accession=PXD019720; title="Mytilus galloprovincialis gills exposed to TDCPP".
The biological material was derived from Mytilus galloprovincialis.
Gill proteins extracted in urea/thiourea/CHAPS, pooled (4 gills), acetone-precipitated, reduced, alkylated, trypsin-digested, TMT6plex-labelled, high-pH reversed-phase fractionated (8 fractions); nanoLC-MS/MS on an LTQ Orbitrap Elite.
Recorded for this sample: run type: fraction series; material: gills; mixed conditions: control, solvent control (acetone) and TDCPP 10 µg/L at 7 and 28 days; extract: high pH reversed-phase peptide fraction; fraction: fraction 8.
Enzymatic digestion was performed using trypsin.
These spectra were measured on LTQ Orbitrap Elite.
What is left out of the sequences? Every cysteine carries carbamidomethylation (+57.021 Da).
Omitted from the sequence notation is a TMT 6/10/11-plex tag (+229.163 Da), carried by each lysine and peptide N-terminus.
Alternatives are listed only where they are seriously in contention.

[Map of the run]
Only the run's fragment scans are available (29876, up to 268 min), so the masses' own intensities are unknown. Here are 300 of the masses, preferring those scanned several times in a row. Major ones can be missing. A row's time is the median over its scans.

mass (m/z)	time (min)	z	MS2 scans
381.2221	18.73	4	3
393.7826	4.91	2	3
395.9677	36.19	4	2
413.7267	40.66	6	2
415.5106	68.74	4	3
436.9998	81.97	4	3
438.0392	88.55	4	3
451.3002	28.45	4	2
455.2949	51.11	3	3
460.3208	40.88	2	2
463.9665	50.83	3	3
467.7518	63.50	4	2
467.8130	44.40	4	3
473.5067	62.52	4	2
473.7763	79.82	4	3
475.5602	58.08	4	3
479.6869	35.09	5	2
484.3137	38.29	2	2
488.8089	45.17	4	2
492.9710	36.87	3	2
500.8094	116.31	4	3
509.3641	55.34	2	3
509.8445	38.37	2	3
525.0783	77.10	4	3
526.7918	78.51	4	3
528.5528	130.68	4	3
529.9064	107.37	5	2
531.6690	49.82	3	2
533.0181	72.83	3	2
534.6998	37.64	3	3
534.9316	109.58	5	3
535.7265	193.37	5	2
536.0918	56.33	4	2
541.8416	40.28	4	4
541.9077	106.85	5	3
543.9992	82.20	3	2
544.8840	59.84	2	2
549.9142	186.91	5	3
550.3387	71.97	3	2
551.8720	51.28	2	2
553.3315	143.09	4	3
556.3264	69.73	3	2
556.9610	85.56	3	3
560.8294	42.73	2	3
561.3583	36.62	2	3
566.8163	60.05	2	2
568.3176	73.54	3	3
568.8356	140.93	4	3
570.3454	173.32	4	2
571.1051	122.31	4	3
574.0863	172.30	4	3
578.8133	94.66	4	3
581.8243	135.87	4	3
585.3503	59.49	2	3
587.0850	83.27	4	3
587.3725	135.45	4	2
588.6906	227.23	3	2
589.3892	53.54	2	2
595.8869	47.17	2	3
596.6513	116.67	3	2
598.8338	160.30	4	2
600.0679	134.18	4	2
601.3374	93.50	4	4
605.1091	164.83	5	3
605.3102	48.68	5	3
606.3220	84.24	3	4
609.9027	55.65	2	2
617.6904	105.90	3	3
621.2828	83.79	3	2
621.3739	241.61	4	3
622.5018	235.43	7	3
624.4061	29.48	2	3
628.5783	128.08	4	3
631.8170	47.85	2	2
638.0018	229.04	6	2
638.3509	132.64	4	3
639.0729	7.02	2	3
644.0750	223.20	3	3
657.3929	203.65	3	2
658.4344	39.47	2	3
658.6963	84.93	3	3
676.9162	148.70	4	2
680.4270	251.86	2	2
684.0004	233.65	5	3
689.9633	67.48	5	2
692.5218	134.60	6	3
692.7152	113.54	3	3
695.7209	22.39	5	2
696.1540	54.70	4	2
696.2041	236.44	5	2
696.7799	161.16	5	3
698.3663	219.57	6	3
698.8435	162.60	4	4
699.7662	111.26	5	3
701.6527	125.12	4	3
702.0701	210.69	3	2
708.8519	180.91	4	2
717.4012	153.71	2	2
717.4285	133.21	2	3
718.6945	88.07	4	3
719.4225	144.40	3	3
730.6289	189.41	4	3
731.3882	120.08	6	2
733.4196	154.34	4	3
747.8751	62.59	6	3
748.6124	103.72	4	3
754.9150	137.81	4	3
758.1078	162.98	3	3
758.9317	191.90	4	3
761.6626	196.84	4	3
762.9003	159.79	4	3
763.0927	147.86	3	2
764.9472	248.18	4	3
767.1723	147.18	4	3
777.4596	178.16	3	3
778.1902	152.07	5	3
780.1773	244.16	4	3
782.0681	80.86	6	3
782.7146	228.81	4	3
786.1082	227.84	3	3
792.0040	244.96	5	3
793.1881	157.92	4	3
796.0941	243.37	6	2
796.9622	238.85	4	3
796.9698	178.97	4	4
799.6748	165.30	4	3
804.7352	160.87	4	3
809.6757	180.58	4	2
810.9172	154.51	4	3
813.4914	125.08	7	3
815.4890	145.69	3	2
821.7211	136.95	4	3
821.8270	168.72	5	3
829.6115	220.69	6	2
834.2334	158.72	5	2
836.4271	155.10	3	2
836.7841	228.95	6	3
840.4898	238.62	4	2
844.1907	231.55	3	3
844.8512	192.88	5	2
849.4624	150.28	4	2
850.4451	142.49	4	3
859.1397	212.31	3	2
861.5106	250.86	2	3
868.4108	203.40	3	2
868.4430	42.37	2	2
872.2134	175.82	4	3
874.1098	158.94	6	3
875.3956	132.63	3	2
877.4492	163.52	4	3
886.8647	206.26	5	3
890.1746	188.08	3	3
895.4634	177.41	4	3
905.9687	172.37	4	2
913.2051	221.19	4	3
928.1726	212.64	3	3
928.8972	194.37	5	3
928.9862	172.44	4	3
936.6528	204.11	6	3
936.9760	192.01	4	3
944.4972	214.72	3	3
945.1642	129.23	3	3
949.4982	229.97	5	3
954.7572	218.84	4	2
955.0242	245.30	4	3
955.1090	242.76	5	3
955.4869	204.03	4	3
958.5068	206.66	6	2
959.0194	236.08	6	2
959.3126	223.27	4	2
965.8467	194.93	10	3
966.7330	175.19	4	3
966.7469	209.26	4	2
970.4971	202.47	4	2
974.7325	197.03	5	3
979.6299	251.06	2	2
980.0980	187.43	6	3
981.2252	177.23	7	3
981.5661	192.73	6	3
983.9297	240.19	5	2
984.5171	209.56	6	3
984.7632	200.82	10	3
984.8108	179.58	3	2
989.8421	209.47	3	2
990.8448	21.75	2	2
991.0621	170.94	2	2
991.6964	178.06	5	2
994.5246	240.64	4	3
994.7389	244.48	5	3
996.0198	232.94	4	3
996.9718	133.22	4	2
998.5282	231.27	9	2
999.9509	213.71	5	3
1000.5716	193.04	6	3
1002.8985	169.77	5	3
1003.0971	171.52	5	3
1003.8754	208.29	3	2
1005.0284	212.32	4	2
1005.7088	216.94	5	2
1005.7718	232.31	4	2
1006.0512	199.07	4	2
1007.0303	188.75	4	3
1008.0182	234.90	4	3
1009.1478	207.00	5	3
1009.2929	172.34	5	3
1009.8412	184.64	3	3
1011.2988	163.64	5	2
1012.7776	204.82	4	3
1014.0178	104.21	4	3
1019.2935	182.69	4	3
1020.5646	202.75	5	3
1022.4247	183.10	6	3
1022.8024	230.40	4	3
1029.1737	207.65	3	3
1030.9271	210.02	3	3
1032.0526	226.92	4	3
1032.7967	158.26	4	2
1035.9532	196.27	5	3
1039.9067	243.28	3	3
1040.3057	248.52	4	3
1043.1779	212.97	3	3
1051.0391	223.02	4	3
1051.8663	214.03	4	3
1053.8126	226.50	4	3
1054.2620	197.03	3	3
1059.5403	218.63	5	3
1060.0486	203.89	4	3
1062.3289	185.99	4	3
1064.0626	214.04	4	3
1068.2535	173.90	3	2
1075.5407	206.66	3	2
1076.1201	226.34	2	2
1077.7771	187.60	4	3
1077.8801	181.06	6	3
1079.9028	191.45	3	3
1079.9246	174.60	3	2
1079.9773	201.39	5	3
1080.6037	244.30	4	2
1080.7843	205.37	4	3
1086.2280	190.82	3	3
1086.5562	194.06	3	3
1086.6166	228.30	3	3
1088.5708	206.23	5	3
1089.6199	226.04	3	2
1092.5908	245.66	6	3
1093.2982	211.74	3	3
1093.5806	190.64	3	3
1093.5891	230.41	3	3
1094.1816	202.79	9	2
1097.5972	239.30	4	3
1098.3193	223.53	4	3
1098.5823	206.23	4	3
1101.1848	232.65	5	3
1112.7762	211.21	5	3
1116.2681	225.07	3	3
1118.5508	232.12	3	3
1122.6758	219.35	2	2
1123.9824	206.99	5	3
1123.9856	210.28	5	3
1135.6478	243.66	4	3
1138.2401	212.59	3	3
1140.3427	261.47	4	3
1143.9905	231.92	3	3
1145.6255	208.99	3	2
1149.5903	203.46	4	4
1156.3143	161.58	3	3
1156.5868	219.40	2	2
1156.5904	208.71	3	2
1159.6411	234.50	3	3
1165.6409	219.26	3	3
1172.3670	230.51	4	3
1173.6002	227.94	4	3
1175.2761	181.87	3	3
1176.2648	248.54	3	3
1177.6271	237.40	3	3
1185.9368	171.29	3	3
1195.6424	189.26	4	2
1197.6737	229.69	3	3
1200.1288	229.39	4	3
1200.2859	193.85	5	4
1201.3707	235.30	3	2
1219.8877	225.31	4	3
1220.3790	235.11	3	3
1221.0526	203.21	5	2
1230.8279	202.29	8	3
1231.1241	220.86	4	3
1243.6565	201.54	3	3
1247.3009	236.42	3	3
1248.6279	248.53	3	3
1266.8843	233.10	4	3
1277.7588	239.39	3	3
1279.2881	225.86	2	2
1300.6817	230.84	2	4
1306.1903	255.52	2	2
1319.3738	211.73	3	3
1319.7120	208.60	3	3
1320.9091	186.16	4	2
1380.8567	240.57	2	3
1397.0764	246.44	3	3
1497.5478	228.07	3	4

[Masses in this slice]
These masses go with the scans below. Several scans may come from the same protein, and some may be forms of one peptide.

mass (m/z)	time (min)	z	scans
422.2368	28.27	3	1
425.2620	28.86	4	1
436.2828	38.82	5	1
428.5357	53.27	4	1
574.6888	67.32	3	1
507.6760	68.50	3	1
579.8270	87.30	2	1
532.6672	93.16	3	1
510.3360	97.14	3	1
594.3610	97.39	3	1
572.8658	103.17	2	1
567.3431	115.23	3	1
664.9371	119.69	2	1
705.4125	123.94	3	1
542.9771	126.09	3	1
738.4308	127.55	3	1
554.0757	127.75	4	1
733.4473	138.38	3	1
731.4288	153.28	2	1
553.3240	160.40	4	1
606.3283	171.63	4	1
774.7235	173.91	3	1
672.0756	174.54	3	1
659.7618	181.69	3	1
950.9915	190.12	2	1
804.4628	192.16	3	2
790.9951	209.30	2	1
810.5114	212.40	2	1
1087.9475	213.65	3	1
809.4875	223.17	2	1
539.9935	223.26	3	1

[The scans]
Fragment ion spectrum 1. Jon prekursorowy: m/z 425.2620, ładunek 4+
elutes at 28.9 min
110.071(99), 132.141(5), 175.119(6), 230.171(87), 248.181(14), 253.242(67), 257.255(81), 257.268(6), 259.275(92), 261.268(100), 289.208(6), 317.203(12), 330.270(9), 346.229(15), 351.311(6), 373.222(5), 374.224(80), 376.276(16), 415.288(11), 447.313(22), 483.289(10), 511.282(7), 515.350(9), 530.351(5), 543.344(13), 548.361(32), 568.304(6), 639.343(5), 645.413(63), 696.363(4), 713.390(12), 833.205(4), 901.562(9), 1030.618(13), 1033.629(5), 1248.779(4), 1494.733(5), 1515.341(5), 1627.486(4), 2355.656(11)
Sequence: SGHGAGKPTAK [99%]
From: Prolyl endopeptidase (MGAL_10B066831, A0A8B6BMG3)
Fragment matches: {"110.07": "H immonium", "230.17": "tag ion", "374.22": "b2", "645.41": "y4", "548.36": "y3", "447.31": "y2", "376.28": "y1", "346.23": "a2", "543.34": "int GAGK", "317.20": "b1", "483.29": "a3", "511.28": "b3", "568.30": "b4", "289.21": "a1", "639.34": "b5", "530.35": "y6(2+)", "696.36": "b6"}

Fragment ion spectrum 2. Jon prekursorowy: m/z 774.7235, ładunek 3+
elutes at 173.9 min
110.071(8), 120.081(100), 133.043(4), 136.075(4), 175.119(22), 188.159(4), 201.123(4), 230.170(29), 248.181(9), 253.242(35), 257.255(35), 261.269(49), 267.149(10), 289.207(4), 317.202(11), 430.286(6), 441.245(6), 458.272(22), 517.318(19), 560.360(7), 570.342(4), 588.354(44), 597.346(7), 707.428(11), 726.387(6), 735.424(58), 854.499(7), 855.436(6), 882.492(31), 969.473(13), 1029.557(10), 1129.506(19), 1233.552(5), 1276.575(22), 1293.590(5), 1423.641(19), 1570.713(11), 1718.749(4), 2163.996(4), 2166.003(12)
Sequence: SLSAFFFFCNEERPSVR [99%]
From: High mobility group protein B1 (MGAL_10B077304, A0A8B6H1K1)
Fragment matches: {"120.08": "F immonium", "735.42": "b5", "588.35": "b4", "882.49": "b6", "230.17": "tag ion", "175.12": "y1", "1276.58": "y10-NH3", "458.27": "y4", "1423.64": "y11-NH3", "517.32": "b3", "1129.51": "y9-NH3", "969.47": "y8-NH3", "707.43": "a5", "317.20": "b1", "1570.71": "y12-NH3", "1029.56": "b7", "560.36": "a4", "854.50": "a6", "597.35": "y5-NH3", "430.29": "b2", "855.44": "y7-NH3", "726.39": "y6-NH3", "441.25": "y4-NH3", "1293.59": "y10", "201.12": "int LS", "289.21": "a1", "133.04": "C(cam) immonium", "570.34": "b4-H2O"}

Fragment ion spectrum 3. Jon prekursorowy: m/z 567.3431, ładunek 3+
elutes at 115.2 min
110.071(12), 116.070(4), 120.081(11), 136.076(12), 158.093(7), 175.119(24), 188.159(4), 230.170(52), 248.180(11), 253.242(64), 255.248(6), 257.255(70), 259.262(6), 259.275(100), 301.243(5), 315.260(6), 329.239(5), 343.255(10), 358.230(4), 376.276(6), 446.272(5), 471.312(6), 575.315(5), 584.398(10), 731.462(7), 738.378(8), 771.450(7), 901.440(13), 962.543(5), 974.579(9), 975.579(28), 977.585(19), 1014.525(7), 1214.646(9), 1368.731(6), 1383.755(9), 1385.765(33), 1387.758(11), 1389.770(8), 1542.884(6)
Sequence: VKLYYESLAR [90%]
From: Rab GDP dissociation inhibitor (MGAL_10B006587, A0A8B6BG90)
Fragment matches: {"230.17": "tag ion", "175.12": "y1", "901.44": "y7", "136.08": "Y immonium", "738.38": "y6", "158.09": "y1-NH3", "1014.53": "y8", "329.24": "b1", "446.27": "y4", "575.32": "y5", "301.24": "a1"}

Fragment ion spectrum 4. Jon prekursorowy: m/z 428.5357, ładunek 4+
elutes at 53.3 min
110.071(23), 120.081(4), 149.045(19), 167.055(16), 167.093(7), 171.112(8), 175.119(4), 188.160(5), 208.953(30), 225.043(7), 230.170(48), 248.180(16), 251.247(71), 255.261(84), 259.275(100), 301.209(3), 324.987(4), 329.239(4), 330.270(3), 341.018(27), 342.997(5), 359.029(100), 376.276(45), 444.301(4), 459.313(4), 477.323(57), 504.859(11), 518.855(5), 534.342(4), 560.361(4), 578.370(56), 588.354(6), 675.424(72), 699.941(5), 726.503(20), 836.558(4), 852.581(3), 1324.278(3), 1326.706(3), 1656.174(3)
Sequence: KRPPVPTTK [90%]
From: Enkurin (Enkurin, N0E3X2)
Fragment matches: {"675.42": "y4", "477.32": "y2", "578.37": "y3", "230.17": "tag ion", "376.28": "y1", "726.50": "b2-NH3", "518.86": "b5(2+)", "560.36": "y3-H2O", "459.31": "y2-H2O"}

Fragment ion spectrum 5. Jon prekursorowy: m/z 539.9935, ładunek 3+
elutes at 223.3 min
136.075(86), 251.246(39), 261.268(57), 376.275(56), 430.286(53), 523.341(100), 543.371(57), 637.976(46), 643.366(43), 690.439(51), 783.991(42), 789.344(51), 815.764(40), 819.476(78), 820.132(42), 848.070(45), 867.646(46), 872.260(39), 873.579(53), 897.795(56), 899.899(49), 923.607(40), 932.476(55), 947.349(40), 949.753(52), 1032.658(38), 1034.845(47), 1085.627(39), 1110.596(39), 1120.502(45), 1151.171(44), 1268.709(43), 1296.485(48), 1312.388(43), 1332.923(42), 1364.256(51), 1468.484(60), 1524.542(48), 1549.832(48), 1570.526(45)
Sequence: VTIFEYLFK [99%]
From: Small subunit ribosomal protein S10e (MGAL_10B009147, A0A8B6F519)
Fragment matches: {"523.34": "y2", "136.08": "Y immonium", "819.48": "b5", "543.37": "b3", "376.28": "y1", "430.29": "b2", "690.44": "b4"}

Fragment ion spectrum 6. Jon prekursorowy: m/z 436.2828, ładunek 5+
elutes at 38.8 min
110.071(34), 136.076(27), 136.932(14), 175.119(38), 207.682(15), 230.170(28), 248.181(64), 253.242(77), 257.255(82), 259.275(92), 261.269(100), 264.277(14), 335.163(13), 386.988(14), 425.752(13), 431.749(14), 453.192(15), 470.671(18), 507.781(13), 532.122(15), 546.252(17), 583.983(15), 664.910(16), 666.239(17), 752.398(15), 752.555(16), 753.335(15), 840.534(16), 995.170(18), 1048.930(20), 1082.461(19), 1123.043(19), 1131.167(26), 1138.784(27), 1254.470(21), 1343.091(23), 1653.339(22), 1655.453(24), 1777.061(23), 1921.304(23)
Sequence: none found

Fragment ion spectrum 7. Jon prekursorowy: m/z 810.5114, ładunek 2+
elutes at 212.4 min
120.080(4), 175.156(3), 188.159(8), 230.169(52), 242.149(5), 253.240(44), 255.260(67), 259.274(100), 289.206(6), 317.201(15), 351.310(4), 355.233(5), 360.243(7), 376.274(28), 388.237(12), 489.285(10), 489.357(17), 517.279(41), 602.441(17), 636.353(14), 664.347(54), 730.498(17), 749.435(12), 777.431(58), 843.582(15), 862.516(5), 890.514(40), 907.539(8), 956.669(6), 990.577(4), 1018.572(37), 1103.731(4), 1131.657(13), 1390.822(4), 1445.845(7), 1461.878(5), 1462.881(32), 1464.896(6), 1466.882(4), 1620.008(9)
Sequence: SAEFLLQLLK [99%]
From: Large ribosomal subunit protein uL22 (MGAL_10B051120, A0A8B6EA63)
Fragment matches: {"777.43": "b5", "664.35": "b4", "230.17": "tag ion", "517.28": "b3", "890.51": "b6", "1018.57": "b7", "376.27": "y1", "730.50": "y4", "489.36": "y2", "602.44": "y3", "317.20": "b1", "843.58": "y5", "636.35": "a4", "1131.66": "b8", "388.24": "b2", "749.44": "a5", "489.29": "a3", "1620.01": "precursor", "360.24": "a2", "956.67": "y6", "289.21": "a1", "242.15": "int LQ", "862.52": "a6", "355.23": "int LLQ", "120.08": "F immonium", "990.58": "a7", "1103.73": "y7"}

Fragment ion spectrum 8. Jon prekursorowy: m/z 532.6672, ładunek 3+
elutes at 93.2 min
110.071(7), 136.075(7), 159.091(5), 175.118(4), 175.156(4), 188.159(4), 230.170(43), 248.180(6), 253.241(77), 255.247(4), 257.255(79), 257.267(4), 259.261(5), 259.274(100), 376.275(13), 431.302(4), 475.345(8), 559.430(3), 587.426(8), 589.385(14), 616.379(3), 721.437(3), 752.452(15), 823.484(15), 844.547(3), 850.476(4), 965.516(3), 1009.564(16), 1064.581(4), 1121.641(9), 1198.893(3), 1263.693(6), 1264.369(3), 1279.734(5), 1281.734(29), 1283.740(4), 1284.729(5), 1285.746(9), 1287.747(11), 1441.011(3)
Sequence: KWAYNVK [99%]
From: Ornithine aminotransferase (MGAL_10B065576, A0A8B6GMH2)
Fragment matches: {"230.17": "tag ion", "1009.56": "y6", "823.48": "y5", "752.45": "y4", "589.39": "y3", "376.28": "y1", "1121.64": "b5", "587.43": "b1", "475.35": "y2", "136.08": "Y immonium", "159.09": "W immonium", "559.43": "a1", "844.55": "b3"}

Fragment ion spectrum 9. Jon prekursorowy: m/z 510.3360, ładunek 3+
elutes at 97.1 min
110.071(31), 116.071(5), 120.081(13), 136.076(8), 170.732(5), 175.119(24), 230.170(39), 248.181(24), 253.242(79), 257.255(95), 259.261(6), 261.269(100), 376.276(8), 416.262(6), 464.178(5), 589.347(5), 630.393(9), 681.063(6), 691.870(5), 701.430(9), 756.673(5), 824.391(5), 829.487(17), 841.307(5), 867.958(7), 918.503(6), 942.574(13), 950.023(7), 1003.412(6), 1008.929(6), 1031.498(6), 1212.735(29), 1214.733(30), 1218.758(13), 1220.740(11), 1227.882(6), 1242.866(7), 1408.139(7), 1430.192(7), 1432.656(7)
Sequence: KIQALTQLR [90%]
From: Kinesin-like protein (MGAL_10B007692, A0A8B6GWN1)
Fragment matches: {"230.17": "tag ion", "175.12": "y1", "829.49": "y7", "942.57": "y8", "701.43": "y6", "630.39": "y5", "416.26": "y3"}

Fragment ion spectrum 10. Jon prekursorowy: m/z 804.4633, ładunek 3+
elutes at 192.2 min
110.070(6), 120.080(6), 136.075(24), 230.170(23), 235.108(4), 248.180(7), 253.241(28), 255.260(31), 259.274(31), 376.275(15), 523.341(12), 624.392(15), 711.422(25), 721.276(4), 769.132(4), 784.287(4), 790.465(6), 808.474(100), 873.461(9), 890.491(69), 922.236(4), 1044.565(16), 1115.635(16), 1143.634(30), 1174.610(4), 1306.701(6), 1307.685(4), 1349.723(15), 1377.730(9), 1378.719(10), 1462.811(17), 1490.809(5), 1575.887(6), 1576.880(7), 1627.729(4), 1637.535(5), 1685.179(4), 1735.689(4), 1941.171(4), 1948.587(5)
Sequence: RFELDPGVYALIPSTFK [99%]
From: Uncharacterized protein (MGAL_10B042154, A0A8B6FP06)
Fragment matches: {"808.47": "y5", "890.49": "b5", "1143.63": "b8", "711.42": "y4", "136.08": "Y immonium", "230.17": "tag ion", "1115.64": "a8", "1044.57": "b7", "376.28": "y1", "624.39": "y3", "523.34": "y2", "873.46": "b5-NH3", "1377.73": "b10", "120.08": "F immonium", "1306.70": "b9", "790.47": "y5-H2O", "1490.81": "b11", "235.11": "int YA"}

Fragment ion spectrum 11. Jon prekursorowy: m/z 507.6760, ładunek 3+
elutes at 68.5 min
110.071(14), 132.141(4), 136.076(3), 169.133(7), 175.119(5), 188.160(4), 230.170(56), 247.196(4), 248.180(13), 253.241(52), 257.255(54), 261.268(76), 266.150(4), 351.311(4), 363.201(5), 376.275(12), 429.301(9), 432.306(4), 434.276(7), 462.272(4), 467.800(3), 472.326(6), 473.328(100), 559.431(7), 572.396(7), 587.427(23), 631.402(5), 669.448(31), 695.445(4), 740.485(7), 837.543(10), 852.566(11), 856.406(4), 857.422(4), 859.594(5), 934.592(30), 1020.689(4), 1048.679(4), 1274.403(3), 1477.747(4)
Sequence: KPPAPVPK [99%]
From: Nucleolysin TIA-1/TIAR (MGAL_10B070940, A0A8B6E3L4)
Fragment matches: {"473.33": "y2", "230.17": "tag ion", "669.45": "y4", "934.59": "y7", "587.43": "b1", "376.28": "y1", "852.57": "b4", "837.54": "y6", "559.43": "a1", "740.49": "y5", "572.40": "y3", "363.20": "int PPAP", "266.15": "int PPA", "462.27": "int PPAPV", "467.80": "y7(2+)"}

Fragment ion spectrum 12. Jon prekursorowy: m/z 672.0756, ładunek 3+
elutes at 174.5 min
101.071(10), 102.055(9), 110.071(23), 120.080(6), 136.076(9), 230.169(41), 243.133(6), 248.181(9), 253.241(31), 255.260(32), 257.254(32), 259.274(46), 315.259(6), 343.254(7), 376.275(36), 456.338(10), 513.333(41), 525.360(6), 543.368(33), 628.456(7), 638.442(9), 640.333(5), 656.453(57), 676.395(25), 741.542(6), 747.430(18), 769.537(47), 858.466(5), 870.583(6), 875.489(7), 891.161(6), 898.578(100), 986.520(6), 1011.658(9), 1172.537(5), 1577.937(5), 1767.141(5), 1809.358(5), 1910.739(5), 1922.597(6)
Sequence: LLSLLEIQQAYHK [99%]
From: Rho GTPase-activating protein 17/44 (MGAL_10B048851, A0A8B6CSD0)
Fragment matches: {"898.58": "b6", "656.45": "b4", "769.54": "b5", "230.17": "tag ion", "513.33": "y2", "376.28": "y1", "543.37": "b3", "676.40": "y3", "110.07": "H immonium", "747.43": "y4", "101.07": "Q immonium", "456.34": "b2", "1011.66": "b7", "638.44": "b4-H2O", "136.08": "Y immonium", "102.06": "E immonium", "343.25": "b1", "628.46": "a4", "875.49": "y5", "986.52": "y6-NH3", "870.58": "a6", "525.36": "b3-H2O", "243.13": "int LE", "315.26": "a1", "741.54": "a5", "858.47": "y5-NH3"}

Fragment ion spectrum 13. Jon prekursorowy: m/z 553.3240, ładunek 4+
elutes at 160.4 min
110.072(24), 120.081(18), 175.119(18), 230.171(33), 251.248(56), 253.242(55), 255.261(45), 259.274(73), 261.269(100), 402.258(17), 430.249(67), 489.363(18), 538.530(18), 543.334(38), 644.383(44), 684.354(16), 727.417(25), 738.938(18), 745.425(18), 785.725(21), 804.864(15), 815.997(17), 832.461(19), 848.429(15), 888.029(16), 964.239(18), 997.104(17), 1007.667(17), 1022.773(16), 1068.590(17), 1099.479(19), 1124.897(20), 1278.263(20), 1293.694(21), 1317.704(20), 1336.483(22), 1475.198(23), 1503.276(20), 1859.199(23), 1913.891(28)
Sequence: EALTTSLMGLFEKRR [90%]
From: Rab GDP dissociation inhibitor (MGAL_10B006587, A0A8B6BG90)
Fragment matches: {"430.25": "b2", "644.38": "b4", "543.33": "b3", "230.17": "tag ion", "727.42": "b5-H2O", "832.46": "b6", "120.08": "F immonium", "745.43": "b5", "175.12": "y1", "402.26": "a2"}

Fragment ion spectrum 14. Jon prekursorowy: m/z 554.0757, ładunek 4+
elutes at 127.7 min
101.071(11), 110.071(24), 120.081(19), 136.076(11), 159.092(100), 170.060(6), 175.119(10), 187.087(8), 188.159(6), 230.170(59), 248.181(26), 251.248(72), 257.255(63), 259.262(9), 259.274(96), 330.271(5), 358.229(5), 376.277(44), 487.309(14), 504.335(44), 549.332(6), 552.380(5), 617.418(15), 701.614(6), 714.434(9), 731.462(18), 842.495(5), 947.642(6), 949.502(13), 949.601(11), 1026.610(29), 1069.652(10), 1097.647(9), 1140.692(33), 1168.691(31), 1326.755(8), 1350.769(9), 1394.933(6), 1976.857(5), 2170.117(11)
Sequence: RPLLTSEAAWQNLQK [99%]
From: Glucose-6-phosphate isomerase (MGAL_10B071331, A0A8B6H328)
Fragment matches: {"159.09": "W immonium", "230.17": "tag ion", "504.34": "y2", "376.28": "y1", "1140.69": "a9", "1168.69": "b9", "1026.61": "b7", "731.46": "y4", "617.42": "y3", "487.31": "y2-NH3", "101.07": "Q immonium", "1069.65": "a8", "714.43": "y4-NH3", "1097.65": "b8", "549.33": "b8(2+)", "842.50": "y5-NH3"}

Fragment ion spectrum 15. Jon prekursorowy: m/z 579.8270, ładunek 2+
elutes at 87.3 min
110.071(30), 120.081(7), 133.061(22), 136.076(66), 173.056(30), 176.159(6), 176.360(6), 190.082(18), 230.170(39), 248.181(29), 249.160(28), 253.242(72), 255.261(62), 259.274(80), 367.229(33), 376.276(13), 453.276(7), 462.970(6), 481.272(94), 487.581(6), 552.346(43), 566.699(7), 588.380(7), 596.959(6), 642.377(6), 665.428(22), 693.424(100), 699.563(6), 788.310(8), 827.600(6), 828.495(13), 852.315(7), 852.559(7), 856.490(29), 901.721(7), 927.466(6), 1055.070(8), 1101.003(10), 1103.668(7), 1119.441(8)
Sequence: HNVIYIGN [85%]; other [15%]
From: Enkurin (Enkurin, N0E3X2)
Fragment matches: {"693.42": "b4", "481.27": "b2", "136.08": "Y immonium", "552.35": "a3", "230.17": "tag ion", "367.23": "b1", "173.06": "y2-NH3", "110.07": "H immonium", "856.49": "b5", "665.43": "a4", "133.06": "y1", "190.08": "y2", "828.50": "a5", "453.28": "a2"}

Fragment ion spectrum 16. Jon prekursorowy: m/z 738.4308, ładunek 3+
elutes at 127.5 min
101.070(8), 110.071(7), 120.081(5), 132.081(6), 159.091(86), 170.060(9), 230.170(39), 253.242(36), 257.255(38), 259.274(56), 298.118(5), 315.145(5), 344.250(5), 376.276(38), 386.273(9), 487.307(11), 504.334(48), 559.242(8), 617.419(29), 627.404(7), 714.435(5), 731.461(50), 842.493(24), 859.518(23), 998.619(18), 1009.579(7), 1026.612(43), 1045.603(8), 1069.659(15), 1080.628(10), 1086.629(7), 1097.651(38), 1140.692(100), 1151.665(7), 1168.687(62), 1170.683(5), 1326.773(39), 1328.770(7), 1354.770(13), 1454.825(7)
Same neutral mass as scan 14, at another charge and at about the same time. Shared peaks include scan 14's b7, b8, b9, y1, y2, y3 and y4.
Sequence: RPLLTSEAAWQNLQK [99%]
From: Glucose-6-phosphate isomerase (MGAL_10B071331, A0A8B6H328)
Fragment matches: {"1140.69": "a9", "159.09": "W immonium", "1168.69": "b9", "731.46": "y4", "504.33": "y2", "1026.61": "b7", "230.17": "tag ion", "1326.77": "a10", "1097.65": "b8", "376.28": "y1", "617.42": "y3", "842.49": "y5-NH3", "859.52": "y5", "998.62": "a7", "1069.66": "a8", "1354.77": "b10", "487.31": "y2-NH3", "1080.63": "b8-NH3", "386.27": "b1", "1045.60": "y6", "101.07": "Q immonium", "1009.58": "b7-NH3", "1151.67": "b9-NH3", "714.44": "y4-NH3", "315.15": "int WQ"}

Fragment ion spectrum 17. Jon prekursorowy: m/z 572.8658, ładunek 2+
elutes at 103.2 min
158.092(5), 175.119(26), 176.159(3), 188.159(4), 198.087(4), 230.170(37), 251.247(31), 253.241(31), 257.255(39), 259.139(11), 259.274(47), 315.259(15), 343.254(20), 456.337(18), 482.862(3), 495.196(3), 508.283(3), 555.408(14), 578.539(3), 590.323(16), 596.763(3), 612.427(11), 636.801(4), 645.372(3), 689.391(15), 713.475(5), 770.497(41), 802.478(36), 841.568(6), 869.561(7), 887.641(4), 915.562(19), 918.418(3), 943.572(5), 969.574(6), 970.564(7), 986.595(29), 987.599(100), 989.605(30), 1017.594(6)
Sequence: LLVGTGVTR [99%]
From: Rab GDP dissociation inhibitor (MGAL_10B006587, A0A8B6BG90)
Fragment matches: {"770.50": "b6", "230.17": "tag ion", "802.48": "y8", "175.12": "y1", "343.25": "b1", "456.34": "b2", "590.32": "y6", "315.26": "a1", "689.39": "y7", "555.41": "b3", "612.43": "b4", "259.14": "y2-NH3", "869.56": "b7", "841.57": "a7", "158.09": "y1-NH3", "713.48": "b5"}

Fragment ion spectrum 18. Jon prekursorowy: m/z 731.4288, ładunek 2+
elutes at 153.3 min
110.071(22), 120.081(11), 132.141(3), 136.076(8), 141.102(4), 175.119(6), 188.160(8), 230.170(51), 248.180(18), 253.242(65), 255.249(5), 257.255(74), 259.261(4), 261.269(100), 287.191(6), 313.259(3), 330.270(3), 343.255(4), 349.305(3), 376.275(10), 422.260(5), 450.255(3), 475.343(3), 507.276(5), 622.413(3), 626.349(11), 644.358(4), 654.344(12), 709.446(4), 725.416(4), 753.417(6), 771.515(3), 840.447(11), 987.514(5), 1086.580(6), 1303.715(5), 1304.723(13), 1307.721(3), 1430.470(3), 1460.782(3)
Sequence: GYGFVSFVK [99%]
From: Nucleolysin TIA-1/TIAR (MGAL_10B070940, A0A8B6E3L4)
Fragment matches: {"230.17": "tag ion", "654.34": "b4", "626.35": "a4", "120.08": "F immonium", "840.45": "b6", "376.28": "y1", "136.08": "Y immonium", "753.42": "b5", "1086.58": "b8", "287.19": "b1", "987.51": "b7", "422.26": "a2", "507.28": "b3", "725.42": "a5", "709.45": "y4", "450.26": "b2", "475.34": "y2", "622.41": "y3"}

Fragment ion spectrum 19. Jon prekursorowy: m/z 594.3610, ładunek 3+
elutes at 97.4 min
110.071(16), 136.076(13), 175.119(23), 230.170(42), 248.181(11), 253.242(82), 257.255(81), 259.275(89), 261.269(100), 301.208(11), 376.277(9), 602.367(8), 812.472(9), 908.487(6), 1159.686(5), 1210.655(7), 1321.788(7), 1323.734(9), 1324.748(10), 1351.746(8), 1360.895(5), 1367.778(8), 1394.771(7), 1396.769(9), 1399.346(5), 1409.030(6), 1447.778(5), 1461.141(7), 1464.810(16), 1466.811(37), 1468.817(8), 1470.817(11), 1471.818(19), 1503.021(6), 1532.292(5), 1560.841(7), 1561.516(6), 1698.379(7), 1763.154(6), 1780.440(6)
Sequence: ALTSLKSQGYVR [90%]
From: Small subunit ribosomal protein S10e (MGAL_10B009147, A0A8B6F519)
Fragment matches: {"230.17": "tag ion", "175.12": "y1", "136.08": "Y immonium", "301.21": "b1", "1367.78": "y10", "602.37": "b4"}

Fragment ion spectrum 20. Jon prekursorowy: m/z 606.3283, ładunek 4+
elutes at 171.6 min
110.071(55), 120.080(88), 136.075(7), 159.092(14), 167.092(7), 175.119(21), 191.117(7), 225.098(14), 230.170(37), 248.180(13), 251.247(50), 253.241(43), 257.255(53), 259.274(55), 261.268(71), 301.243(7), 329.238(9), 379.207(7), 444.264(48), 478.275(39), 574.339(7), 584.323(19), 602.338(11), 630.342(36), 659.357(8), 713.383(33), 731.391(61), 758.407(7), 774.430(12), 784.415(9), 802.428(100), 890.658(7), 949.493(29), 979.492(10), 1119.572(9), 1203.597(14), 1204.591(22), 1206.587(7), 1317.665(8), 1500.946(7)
Sequence: VDWTAFISHADKDVGFR [99%]
From: Collagen, type IX, alpha (MGAL_10B012587, A0A8B6GDL1)
Fragment matches: {"802.43": "b5", "120.08": "F immonium", "731.39": "b4", "110.07": "H immonium", "444.26": "b2", "478.28": "y4", "230.17": "tag ion", "630.34": "b3", "713.38": "b4-H2O", "949.49": "b6", "175.12": "y1", "225.10": "int SH", "159.09": "W immonium", "774.43": "a5", "784.42": "b5-H2O", "329.24": "b1", "659.36": "int ADKD", "301.24": "a1", "379.21": "y3"}

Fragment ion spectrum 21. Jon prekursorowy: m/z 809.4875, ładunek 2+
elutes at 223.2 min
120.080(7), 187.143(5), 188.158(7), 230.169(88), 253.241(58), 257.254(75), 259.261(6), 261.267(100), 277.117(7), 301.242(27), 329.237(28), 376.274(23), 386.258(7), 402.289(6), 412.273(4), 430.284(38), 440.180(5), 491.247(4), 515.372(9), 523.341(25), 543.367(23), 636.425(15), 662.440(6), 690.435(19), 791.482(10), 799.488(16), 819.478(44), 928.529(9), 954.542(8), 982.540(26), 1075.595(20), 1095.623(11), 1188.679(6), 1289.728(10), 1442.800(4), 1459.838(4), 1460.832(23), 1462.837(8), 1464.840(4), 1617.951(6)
Same neutral mass as scan 5, in a different charge state and at about the same time. The peaks in common include that scan's b2, b3, b4, b5, y1 and y2.
Sequence: VTIFEYLFK [99%]
From: Small subunit ribosomal protein S10e (MGAL_10B009147, A0A8B6F519)
Fragment matches: {"230.17": "tag ion", "819.48": "b5", "430.28": "b2", "329.24": "b1", "301.24": "a1", "982.54": "b6", "523.34": "y2", "376.27": "y1", "543.37": "b3", "1075.60": "y6", "690.44": "b4", "799.49": "y4", "636.43": "y3", "1095.62": "b7", "1289.73": "y8", "791.48": "a5", "515.37": "a3", "928.53": "y5", "954.54": "a6", "120.08": "F immonium", "277.12": "int FE", "402.29": "a2", "662.44": "a4", "1617.95": "precursor", "1188.68": "y7", "440.18": "int FEY", "412.27": "b2-H2O", "491.25": "int TIFE"}

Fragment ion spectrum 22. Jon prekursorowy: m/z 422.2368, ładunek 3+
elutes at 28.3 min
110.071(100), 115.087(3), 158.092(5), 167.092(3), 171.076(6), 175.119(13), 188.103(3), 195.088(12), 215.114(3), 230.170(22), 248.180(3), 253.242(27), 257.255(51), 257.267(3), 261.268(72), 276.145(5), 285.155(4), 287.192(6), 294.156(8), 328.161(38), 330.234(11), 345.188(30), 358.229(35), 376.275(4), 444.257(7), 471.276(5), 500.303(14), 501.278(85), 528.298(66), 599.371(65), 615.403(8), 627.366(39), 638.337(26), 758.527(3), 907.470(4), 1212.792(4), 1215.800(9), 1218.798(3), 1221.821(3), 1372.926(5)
Sequence: GAP[Oxidation]GVHGVP[Oxidation]GR [75%]; other [25%]
From: Collagen, type IX, alpha (MGAL_10B012587, A0A8B6GDL1), if the peptide is right
Fragment matches: {"110.07": "H immonium", "501.28": "y5", "528.30": "b4", "599.37": "a5", "627.37": "b5", "328.16": "y3-NH3", "358.23": "b2", "345.19": "y3", "638.34": "y6", "230.17": "tag ion", "500.30": "a4", "175.12": "y1", "195.09": "int HG", "330.23": "a2", "294.16": "int GVH", "444.26": "y4", "287.19": "b1", "171.08": "int P[Oxidation]G", "471.28": "b3", "158.09": "y1-NH3", "907.47": "y9", "215.11": "y2-NH3", "167.09": "int HG-CO"}

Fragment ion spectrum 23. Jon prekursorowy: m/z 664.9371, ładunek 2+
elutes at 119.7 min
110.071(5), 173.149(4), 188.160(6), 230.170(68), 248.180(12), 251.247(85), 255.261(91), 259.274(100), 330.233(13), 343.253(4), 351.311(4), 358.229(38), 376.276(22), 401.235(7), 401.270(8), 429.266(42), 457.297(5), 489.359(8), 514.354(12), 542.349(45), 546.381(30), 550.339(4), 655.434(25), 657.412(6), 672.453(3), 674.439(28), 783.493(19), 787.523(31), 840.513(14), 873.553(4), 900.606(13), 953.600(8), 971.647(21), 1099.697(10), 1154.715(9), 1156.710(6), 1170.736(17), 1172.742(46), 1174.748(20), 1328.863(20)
Sequence: QAILQGLK [99%]
From: Enkurin (Enkurin, N0E3X2)
Fragment matches: {"230.17": "tag ion", "542.35": "b3", "429.27": "b2", "358.23": "b1", "787.52": "y5", "546.38": "y3", "674.44": "y4", "655.43": "b4", "376.28": "y1", "971.65": "y7", "1328.86": "precursor", "783.49": "b5", "840.51": "b6", "900.61": "y6", "330.23": "a1", "514.35": "a3", "401.27": "a2", "489.36": "y2", "953.60": "b7", "657.41": "y4-NH3"}

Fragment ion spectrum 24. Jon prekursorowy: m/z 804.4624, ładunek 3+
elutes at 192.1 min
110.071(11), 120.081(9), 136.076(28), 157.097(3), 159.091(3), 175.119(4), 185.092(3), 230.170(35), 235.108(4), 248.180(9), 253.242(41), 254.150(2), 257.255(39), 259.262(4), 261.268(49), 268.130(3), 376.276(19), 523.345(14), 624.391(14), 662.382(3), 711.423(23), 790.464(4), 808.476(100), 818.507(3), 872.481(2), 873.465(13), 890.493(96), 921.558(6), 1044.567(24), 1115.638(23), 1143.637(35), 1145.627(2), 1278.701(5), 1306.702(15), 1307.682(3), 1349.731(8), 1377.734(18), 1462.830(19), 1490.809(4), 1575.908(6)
Same precursor as scan 10 and at about the same time. Recurring here: scan 10's b9, b10, b11, y1, y2, y3, y4 and y5.
Sequence: RFELDPGVYALIPSTFK [99%]
From: Uncharacterized protein (MGAL_10B042154, A0A8B6FP06)
Fragment matches: {"808.48": "y5", "890.49": "b5", "1143.64": "b8", "230.17": "tag ion", "136.08": "Y immonium", "1044.57": "b7", "1115.64": "a8", "711.42": "y4", "376.28": "y1", "1462.83": "a11", "1377.73": "b10", "1306.70": "b9", "624.39": "y3", "523.35": "y2", "873.47": "b5-NH3", "120.08": "F immonium", "921.56": "y6", "1278.70": "a9", "1490.81": "b11", "790.46": "y5-H2O", "235.11": "int YA", "662.38": "b3", "185.09": "int PS", "157.10": "int GV", "872.48": "b5-H2O", "254.15": "int PGV"}

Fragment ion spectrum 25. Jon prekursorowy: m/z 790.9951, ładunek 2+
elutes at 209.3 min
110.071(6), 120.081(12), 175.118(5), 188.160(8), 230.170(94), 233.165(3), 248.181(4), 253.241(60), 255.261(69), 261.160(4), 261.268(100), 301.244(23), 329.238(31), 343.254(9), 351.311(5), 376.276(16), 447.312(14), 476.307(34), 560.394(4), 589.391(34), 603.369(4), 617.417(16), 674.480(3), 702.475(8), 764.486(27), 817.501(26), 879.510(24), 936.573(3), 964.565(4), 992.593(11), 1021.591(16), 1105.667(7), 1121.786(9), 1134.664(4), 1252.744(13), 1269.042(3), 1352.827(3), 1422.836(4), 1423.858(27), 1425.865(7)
Sequence: VFLIDFGLAK [99%]
From: Casein kinase I isoform alpha (MGAL_10B043233, A0A8B6HH78)
Fragment matches: {"230.17": "tag ion", "589.39": "b3", "476.31": "b2", "329.24": "b1", "764.49": "y5", "817.50": "b5", "879.51": "y6", "301.24": "a1", "1021.59": "b7", "376.28": "y1", "617.42": "y4", "447.31": "y2", "1252.74": "y9", "120.08": "F immonium", "992.59": "y7", "702.48": "b4", "560.39": "y3", "1134.66": "b8", "964.57": "b6", "261.16": "int FL", "233.17": "int FL-CO", "674.48": "a4", "936.57": "a6"}

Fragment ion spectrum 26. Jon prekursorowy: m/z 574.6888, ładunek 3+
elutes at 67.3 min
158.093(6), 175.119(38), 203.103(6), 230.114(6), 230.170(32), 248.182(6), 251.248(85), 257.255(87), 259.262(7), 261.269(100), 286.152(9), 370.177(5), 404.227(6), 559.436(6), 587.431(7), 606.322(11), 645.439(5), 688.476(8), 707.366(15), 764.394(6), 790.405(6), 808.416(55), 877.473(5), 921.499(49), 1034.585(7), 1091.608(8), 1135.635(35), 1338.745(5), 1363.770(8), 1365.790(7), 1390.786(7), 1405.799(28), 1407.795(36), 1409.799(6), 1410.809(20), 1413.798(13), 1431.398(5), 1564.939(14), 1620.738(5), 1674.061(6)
Sequence: KTIITTTTTQR [99%]
From: Lamin B (MGAL_10B030651, A0A8B6EC67)
Fragment matches: {"808.42": "y7", "921.50": "y8", "175.12": "y1", "1135.64": "y10", "230.17": "tag ion", "707.37": "y6", "606.32": "y5", "286.15": "y2-NH3", "688.48": "b2", "1034.59": "y9", "587.43": "b1", "158.09": "y1-NH3", "790.41": "y7-H2O", "404.23": "y3", "559.44": "a1"}

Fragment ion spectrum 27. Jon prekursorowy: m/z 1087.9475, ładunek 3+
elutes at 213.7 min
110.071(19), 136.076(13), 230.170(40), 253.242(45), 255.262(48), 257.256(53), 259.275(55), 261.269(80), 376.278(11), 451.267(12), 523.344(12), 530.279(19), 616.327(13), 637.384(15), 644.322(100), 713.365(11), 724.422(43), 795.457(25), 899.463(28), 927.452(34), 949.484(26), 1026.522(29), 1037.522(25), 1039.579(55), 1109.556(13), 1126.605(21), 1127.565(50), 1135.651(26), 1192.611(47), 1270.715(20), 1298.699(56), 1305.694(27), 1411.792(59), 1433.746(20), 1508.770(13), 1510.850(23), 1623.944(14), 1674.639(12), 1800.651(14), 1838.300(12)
Sequence: KAEGFSGYLVIINLGDSPFASNFK [98%]
From: Solute carrier family 3 (Neutral and basic amino acid transporter), member 1 (MGAL_10B091771, A0A8B6HIA3)
Fragment matches: {"1411.79": "b9", "1298.70": "b8", "1039.58": "y7", "724.42": "y4", "230.17": "tag ion", "1135.65": "b7", "795.46": "y5", "1510.85": "b10", "1126.61": "y8", "1270.72": "a8", "637.38": "y3", "1623.94": "b11", "136.08": "Y immonium", "1508.77": "y12-NH3", "523.34": "y2", "376.28": "y1"}
Apparently also in the isolation window: GENNPWVTPIAEQYQLGVSHVFDYIR [z=3] - y3 451.27, b3 530.28, b4 644.32, y5 713.37, b6 927.45, y7 949.48, b7 1026.52, b8 1127.57, y10 1192.61, y11 1305.69, y12 1433.75

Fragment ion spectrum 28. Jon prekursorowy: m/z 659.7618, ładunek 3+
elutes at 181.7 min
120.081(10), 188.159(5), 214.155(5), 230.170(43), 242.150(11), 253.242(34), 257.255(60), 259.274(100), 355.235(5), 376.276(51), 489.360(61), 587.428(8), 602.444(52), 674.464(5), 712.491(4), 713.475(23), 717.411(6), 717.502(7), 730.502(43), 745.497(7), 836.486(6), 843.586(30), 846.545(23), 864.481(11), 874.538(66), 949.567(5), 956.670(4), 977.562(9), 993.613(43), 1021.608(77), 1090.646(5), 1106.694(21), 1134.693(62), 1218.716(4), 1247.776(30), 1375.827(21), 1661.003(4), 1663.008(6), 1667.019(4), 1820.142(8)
Against scan 7, this peptide measures about 357.26 Da heavier. The peaks in common include that scan's y1, y2, y3, y4, y5 and y6. Moved by the same mass: that scan's b1 to 674.46 (b2 here), b2 to 745.50 (b3 here), b3 to 874.54 (b4 here), b4 to 1021.61 (b5 here), b5 to 1134.69 (b6 here).
Sequence: KSAEFLLQLLK [99%]
From: Large ribosomal subunit protein uL22 (MGAL_10B051120, A0A8B6EA63)
Fragment matches: {"1021.61": "b5", "874.54": "b4", "1134.69": "b6", "489.36": "y2", "602.44": "y3", "376.28": "y1", "730.50": "y4", "230.17": "tag ion", "993.61": "a5", "843.59": "y5", "1247.78": "b7", "846.55": "a4", "713.48": "y4-NH3", "1375.83": "b8", "1106.69": "a6", "242.15": "int LQ", "120.08": "F immonium", "587.43": "b1", "717.50": "a3", "745.50": "b3", "355.24": "int LLQ", "214.16": "int LQ-CO", "674.46": "b2", "956.67": "y6", "712.49": "y4-H2O"}

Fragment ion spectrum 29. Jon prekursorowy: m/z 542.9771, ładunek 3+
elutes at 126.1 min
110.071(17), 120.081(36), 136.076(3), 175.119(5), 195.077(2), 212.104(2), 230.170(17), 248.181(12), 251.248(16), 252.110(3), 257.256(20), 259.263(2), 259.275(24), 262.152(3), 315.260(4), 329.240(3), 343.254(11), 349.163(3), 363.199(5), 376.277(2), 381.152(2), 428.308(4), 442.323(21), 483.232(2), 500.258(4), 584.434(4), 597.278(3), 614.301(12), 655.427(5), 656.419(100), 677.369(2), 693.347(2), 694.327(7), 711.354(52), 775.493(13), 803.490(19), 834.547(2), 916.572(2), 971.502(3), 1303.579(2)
Sequence: LVVDFIPNHTSR [99%]
From: Solute carrier family 3 (Neutral and basic amino acid transporter), member 1 (MGAL_10B091771, A0A8B6HIA3)
Fragment matches: {"656.42": "b4", "711.35": "y6", "120.08": "F immonium", "442.32": "b2", "803.49": "b5", "110.07": "H immonium", "230.17": "tag ion", "775.49": "a5", "614.30": "y5", "343.25": "b1", "694.33": "y6-NH3", "175.12": "y1", "363.20": "y3", "315.26": "a1", "500.26": "y4", "349.16": "int PNH", "597.28": "y5-NH3", "252.11": "int NH", "262.15": "y2", "971.50": "y8", "693.35": "y6-H2O", "483.23": "y4-NH3", "212.10": "int PN", "916.57": "b6"}

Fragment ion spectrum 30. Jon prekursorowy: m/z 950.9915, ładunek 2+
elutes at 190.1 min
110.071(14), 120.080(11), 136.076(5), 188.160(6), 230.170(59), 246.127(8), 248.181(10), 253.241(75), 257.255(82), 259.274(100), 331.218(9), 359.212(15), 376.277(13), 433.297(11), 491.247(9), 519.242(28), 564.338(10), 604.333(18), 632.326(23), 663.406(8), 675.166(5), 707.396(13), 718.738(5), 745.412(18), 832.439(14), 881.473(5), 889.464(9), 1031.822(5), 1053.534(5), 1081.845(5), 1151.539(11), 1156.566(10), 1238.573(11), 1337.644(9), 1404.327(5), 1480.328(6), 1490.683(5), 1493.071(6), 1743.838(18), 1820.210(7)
Sequence: ECIISGMMSVMGK [99%]
From: Rab GDP dissociation inhibitor (MGAL_10B006587, A0A8B6BG90)
Fragment matches: {"230.17": "tag ion", "519.24": "b2", "632.33": "b3", "604.33": "a3", "745.41": "b4", "359.21": "b1", "832.44": "b5", "376.28": "y1", "1238.57": "b9", "1151.54": "b8", "433.30": "y2", "564.34": "y3", "1156.57": "y9", "889.46": "b6", "491.25": "a2", "331.22": "a1", "1337.64": "b10", "663.41": "y4", "881.47": "y6"}

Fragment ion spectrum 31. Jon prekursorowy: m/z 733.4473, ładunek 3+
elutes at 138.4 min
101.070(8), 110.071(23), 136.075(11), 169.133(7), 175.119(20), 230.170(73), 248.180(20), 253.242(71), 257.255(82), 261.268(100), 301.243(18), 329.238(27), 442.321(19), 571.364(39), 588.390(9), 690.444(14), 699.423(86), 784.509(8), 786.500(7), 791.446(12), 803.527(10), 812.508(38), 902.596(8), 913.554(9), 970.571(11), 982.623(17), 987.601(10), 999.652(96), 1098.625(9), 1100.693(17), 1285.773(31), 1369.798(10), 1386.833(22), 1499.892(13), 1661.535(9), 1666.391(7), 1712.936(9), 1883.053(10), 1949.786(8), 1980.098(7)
Sequence: VLEQLTGQTPVLSKAR [99%]
From: Large subunit ribosomal protein L11e (MGAL_10B041348, A0A8B6DFD0)
Fragment matches: {"999.65": "y7", "699.42": "b4", "230.17": "tag ion", "571.36": "b3", "812.51": "b5", "1285.77": "y10", "329.24": "b1", "1386.83": "y11", "175.12": "y1", "442.32": "b2", "301.24": "a1", "1100.69": "y8", "982.62": "y7-NH3", "690.44": "y4", "1499.89": "y12", "970.57": "b7", "803.53": "y5", "1369.80": "y11-NH3", "913.55": "b6", "1098.63": "b8", "784.51": "a5", "101.07": "Q immonium", "902.60": "y6", "786.50": "y5-NH3"}

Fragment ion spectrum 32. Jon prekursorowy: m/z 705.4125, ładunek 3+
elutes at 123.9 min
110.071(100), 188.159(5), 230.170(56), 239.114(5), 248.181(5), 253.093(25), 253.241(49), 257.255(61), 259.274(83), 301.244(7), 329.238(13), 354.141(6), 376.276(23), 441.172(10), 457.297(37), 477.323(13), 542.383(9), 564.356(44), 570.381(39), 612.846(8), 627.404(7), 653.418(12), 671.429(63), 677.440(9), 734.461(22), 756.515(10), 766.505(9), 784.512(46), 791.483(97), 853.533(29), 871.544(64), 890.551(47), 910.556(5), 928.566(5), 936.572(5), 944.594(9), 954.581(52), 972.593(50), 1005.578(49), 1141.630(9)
Sequence: VQITLSTHDVGGLSTK [99%]
From: 4a-hydroxytetrahydrobiopterin dehydratase (MGAL_10B048599, A0A8B6FVC2)
Fragment matches: {"110.07": "H immonium", "791.48": "y6", "871.54": "b6", "671.43": "b4", "230.17": "tag ion", "954.58": "b7-H2O", "972.59": "b7", "1005.58": "y8", "890.55": "y7", "784.51": "b5", "564.36": "y3", "570.38": "b3", "457.30": "b2", "853.53": "b6-H2O", "253.09": "int HD", "376.28": "y1", "734.46": "y5", "329.24": "b1", "477.32": "y2", "653.42": "b4-H2O", "441.17": "int STHD", "756.52": "a5", "677.44": "y4", "766.51": "b5-H2O", "542.38": "a3", "944.59": "a7", "612.85": "b9(2+)", "301.24": "a1", "354.14": "int THD", "239.11": "int TH"}

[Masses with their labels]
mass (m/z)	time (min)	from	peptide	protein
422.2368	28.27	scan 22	GAP[Oxidation]GVHGVP[Oxidation]GR (uncertain)	Collagen, type IX, alpha (A0A8B6GDL1), if the peptide is right
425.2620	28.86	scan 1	SGHGAGKPTAK	Prolyl endopeptidase (A0A8B6BMG3)
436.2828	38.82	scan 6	unassigned	-
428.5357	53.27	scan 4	KRPPVPTTK	Enkurin
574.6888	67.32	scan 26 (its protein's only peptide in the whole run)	KTIITTTTTQR	Lamin B (A0A8B6EC67) (rests on one peptide)
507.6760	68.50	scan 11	KPPAPVPK	Nucleolysin TIA-1/TIAR (A0A8B6E3L4)
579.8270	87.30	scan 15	HNVIYIGN	Enkurin
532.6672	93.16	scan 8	KWAYNVK	Ornithine aminotransferase (A0A8B6GMH2)
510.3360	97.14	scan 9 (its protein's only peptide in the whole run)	KIQALTQLR	Kinesin-like protein (A0A8B6GWN1) (rests on one peptide)
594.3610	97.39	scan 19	ALTSLKSQGYVR	Small subunit ribosomal protein S10e (A0A8B6F519)
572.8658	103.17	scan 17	LLVGTGVTR	Rab GDP dissociation inhibitor (A0A8B6BG90)
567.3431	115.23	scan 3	VKLYYESLAR	Rab GDP dissociation inhibitor (A0A8B6BG90)
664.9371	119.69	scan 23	QAILQGLK	Enkurin
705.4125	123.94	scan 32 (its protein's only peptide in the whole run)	VQITLSTHDVGGLSTK	4a-hydroxytetrahydrobiopterin dehydratase (A0A8B6FVC2) (rests on one peptide)
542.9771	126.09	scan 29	LVVDFIPNHTSR	Solute carrier family 3 (Neutral and basic amino acid transporter), member 1 (A0A8B6HIA3)
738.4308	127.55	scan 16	RPLLTSEAAWQNLQK	Glucose-6-phosphate isomerase (A0A8B6H328)
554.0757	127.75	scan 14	RPLLTSEAAWQNLQK	Glucose-6-phosphate isomerase (A0A8B6H328)
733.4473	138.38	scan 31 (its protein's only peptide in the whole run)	VLEQLTGQTPVLSKAR	Large subunit ribosomal protein L11e (A0A8B6DFD0) (rests on one peptide)
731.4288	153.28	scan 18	GYGFVSFVK	Nucleolysin TIA-1/TIAR (A0A8B6E3L4)
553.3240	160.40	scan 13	EALTTSLMGLFEKRR	Rab GDP dissociation inhibitor (A0A8B6BG90)
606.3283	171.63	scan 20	VDWTAFISHADKDVGFR	Collagen, type IX, alpha (A0A8B6GDL1)
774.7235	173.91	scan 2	SLSAFFFFCNEERPSVR	High mobility group protein B1 (A0A8B6H1K1)
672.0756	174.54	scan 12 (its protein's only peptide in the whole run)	LLSLLEIQQAYHK	Rho GTPase-activating protein 17/44 (A0A8B6CSD0) (rests on one peptide)
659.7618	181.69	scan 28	KSAEFLLQLLK	Large ribosomal subunit protein uL22 (A0A8B6EA63)
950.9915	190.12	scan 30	ECIISGMMSVMGK	Rab GDP dissociation inhibitor (A0A8B6BG90)
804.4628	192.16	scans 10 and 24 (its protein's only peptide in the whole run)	RFELDPGVYALIPSTFK	Uncharacterized protein (A0A8B6FP06) (rests on one peptide)
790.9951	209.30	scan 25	VFLIDFGLAK	Casein kinase I isoform alpha (A0A8B6HH78)
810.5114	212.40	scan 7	SAEFLLQLLK	Large ribosomal subunit protein uL22 (A0A8B6EA63)
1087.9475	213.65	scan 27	KAEGFSGYLVIINLGDSPFASNFK	Solute carrier family 3 (Neutral and basic amino acid transporter), member 1 (A0A8B6HIA3)
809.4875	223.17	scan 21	VTIFEYLFK	Small subunit ribosomal protein S10e (A0A8B6F519)
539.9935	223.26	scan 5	VTIFEYLFK	Small subunit ribosomal protein S10e (A0A8B6F519)

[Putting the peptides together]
- Scans 3, 13, 17 and 30: 4 peptides of Rab GDP dissociation inhibitor (MGAL_10B006587, A0A8B6BG90). These scans cover residues 16-28, 89-97, 124-138 and 208-217 of its 440 residues.
- Scans 4, 15 and 23: 3 peptides of Enkurin (Enkurin, N0E3X2). These scans cover residues 86-94, 196-203 and 249-256 of its 256 residues.
- Scans 5, 19 and 21: 2 peptides of Small subunit ribosomal protein S10e (MGAL_10B009147, A0A8B6F519). These scans cover residues 30-38 and 66-77 of its 183 residues.
- Scans 7 and 28: 2 peptides of Large ribosomal subunit protein uL22 (MGAL_10B051120, A0A8B6EA63). These scans cover residues 92-102 of its 694 residues.
- Scans 11 and 18: 2 peptides of Nucleolysin TIA-1/TIAR (MGAL_10B070940, A0A8B6E3L4). These scans cover residues 151-159 and 188-195 of its 433 residues.
- Scans 27 and 29: 2 peptides of Solute carrier family 3 (Neutral and basic amino acid transporter), member 1 (MGAL_10B091771, A0A8B6HIA3). These scans cover residues 213-224 and 593-616 of its 659 residues.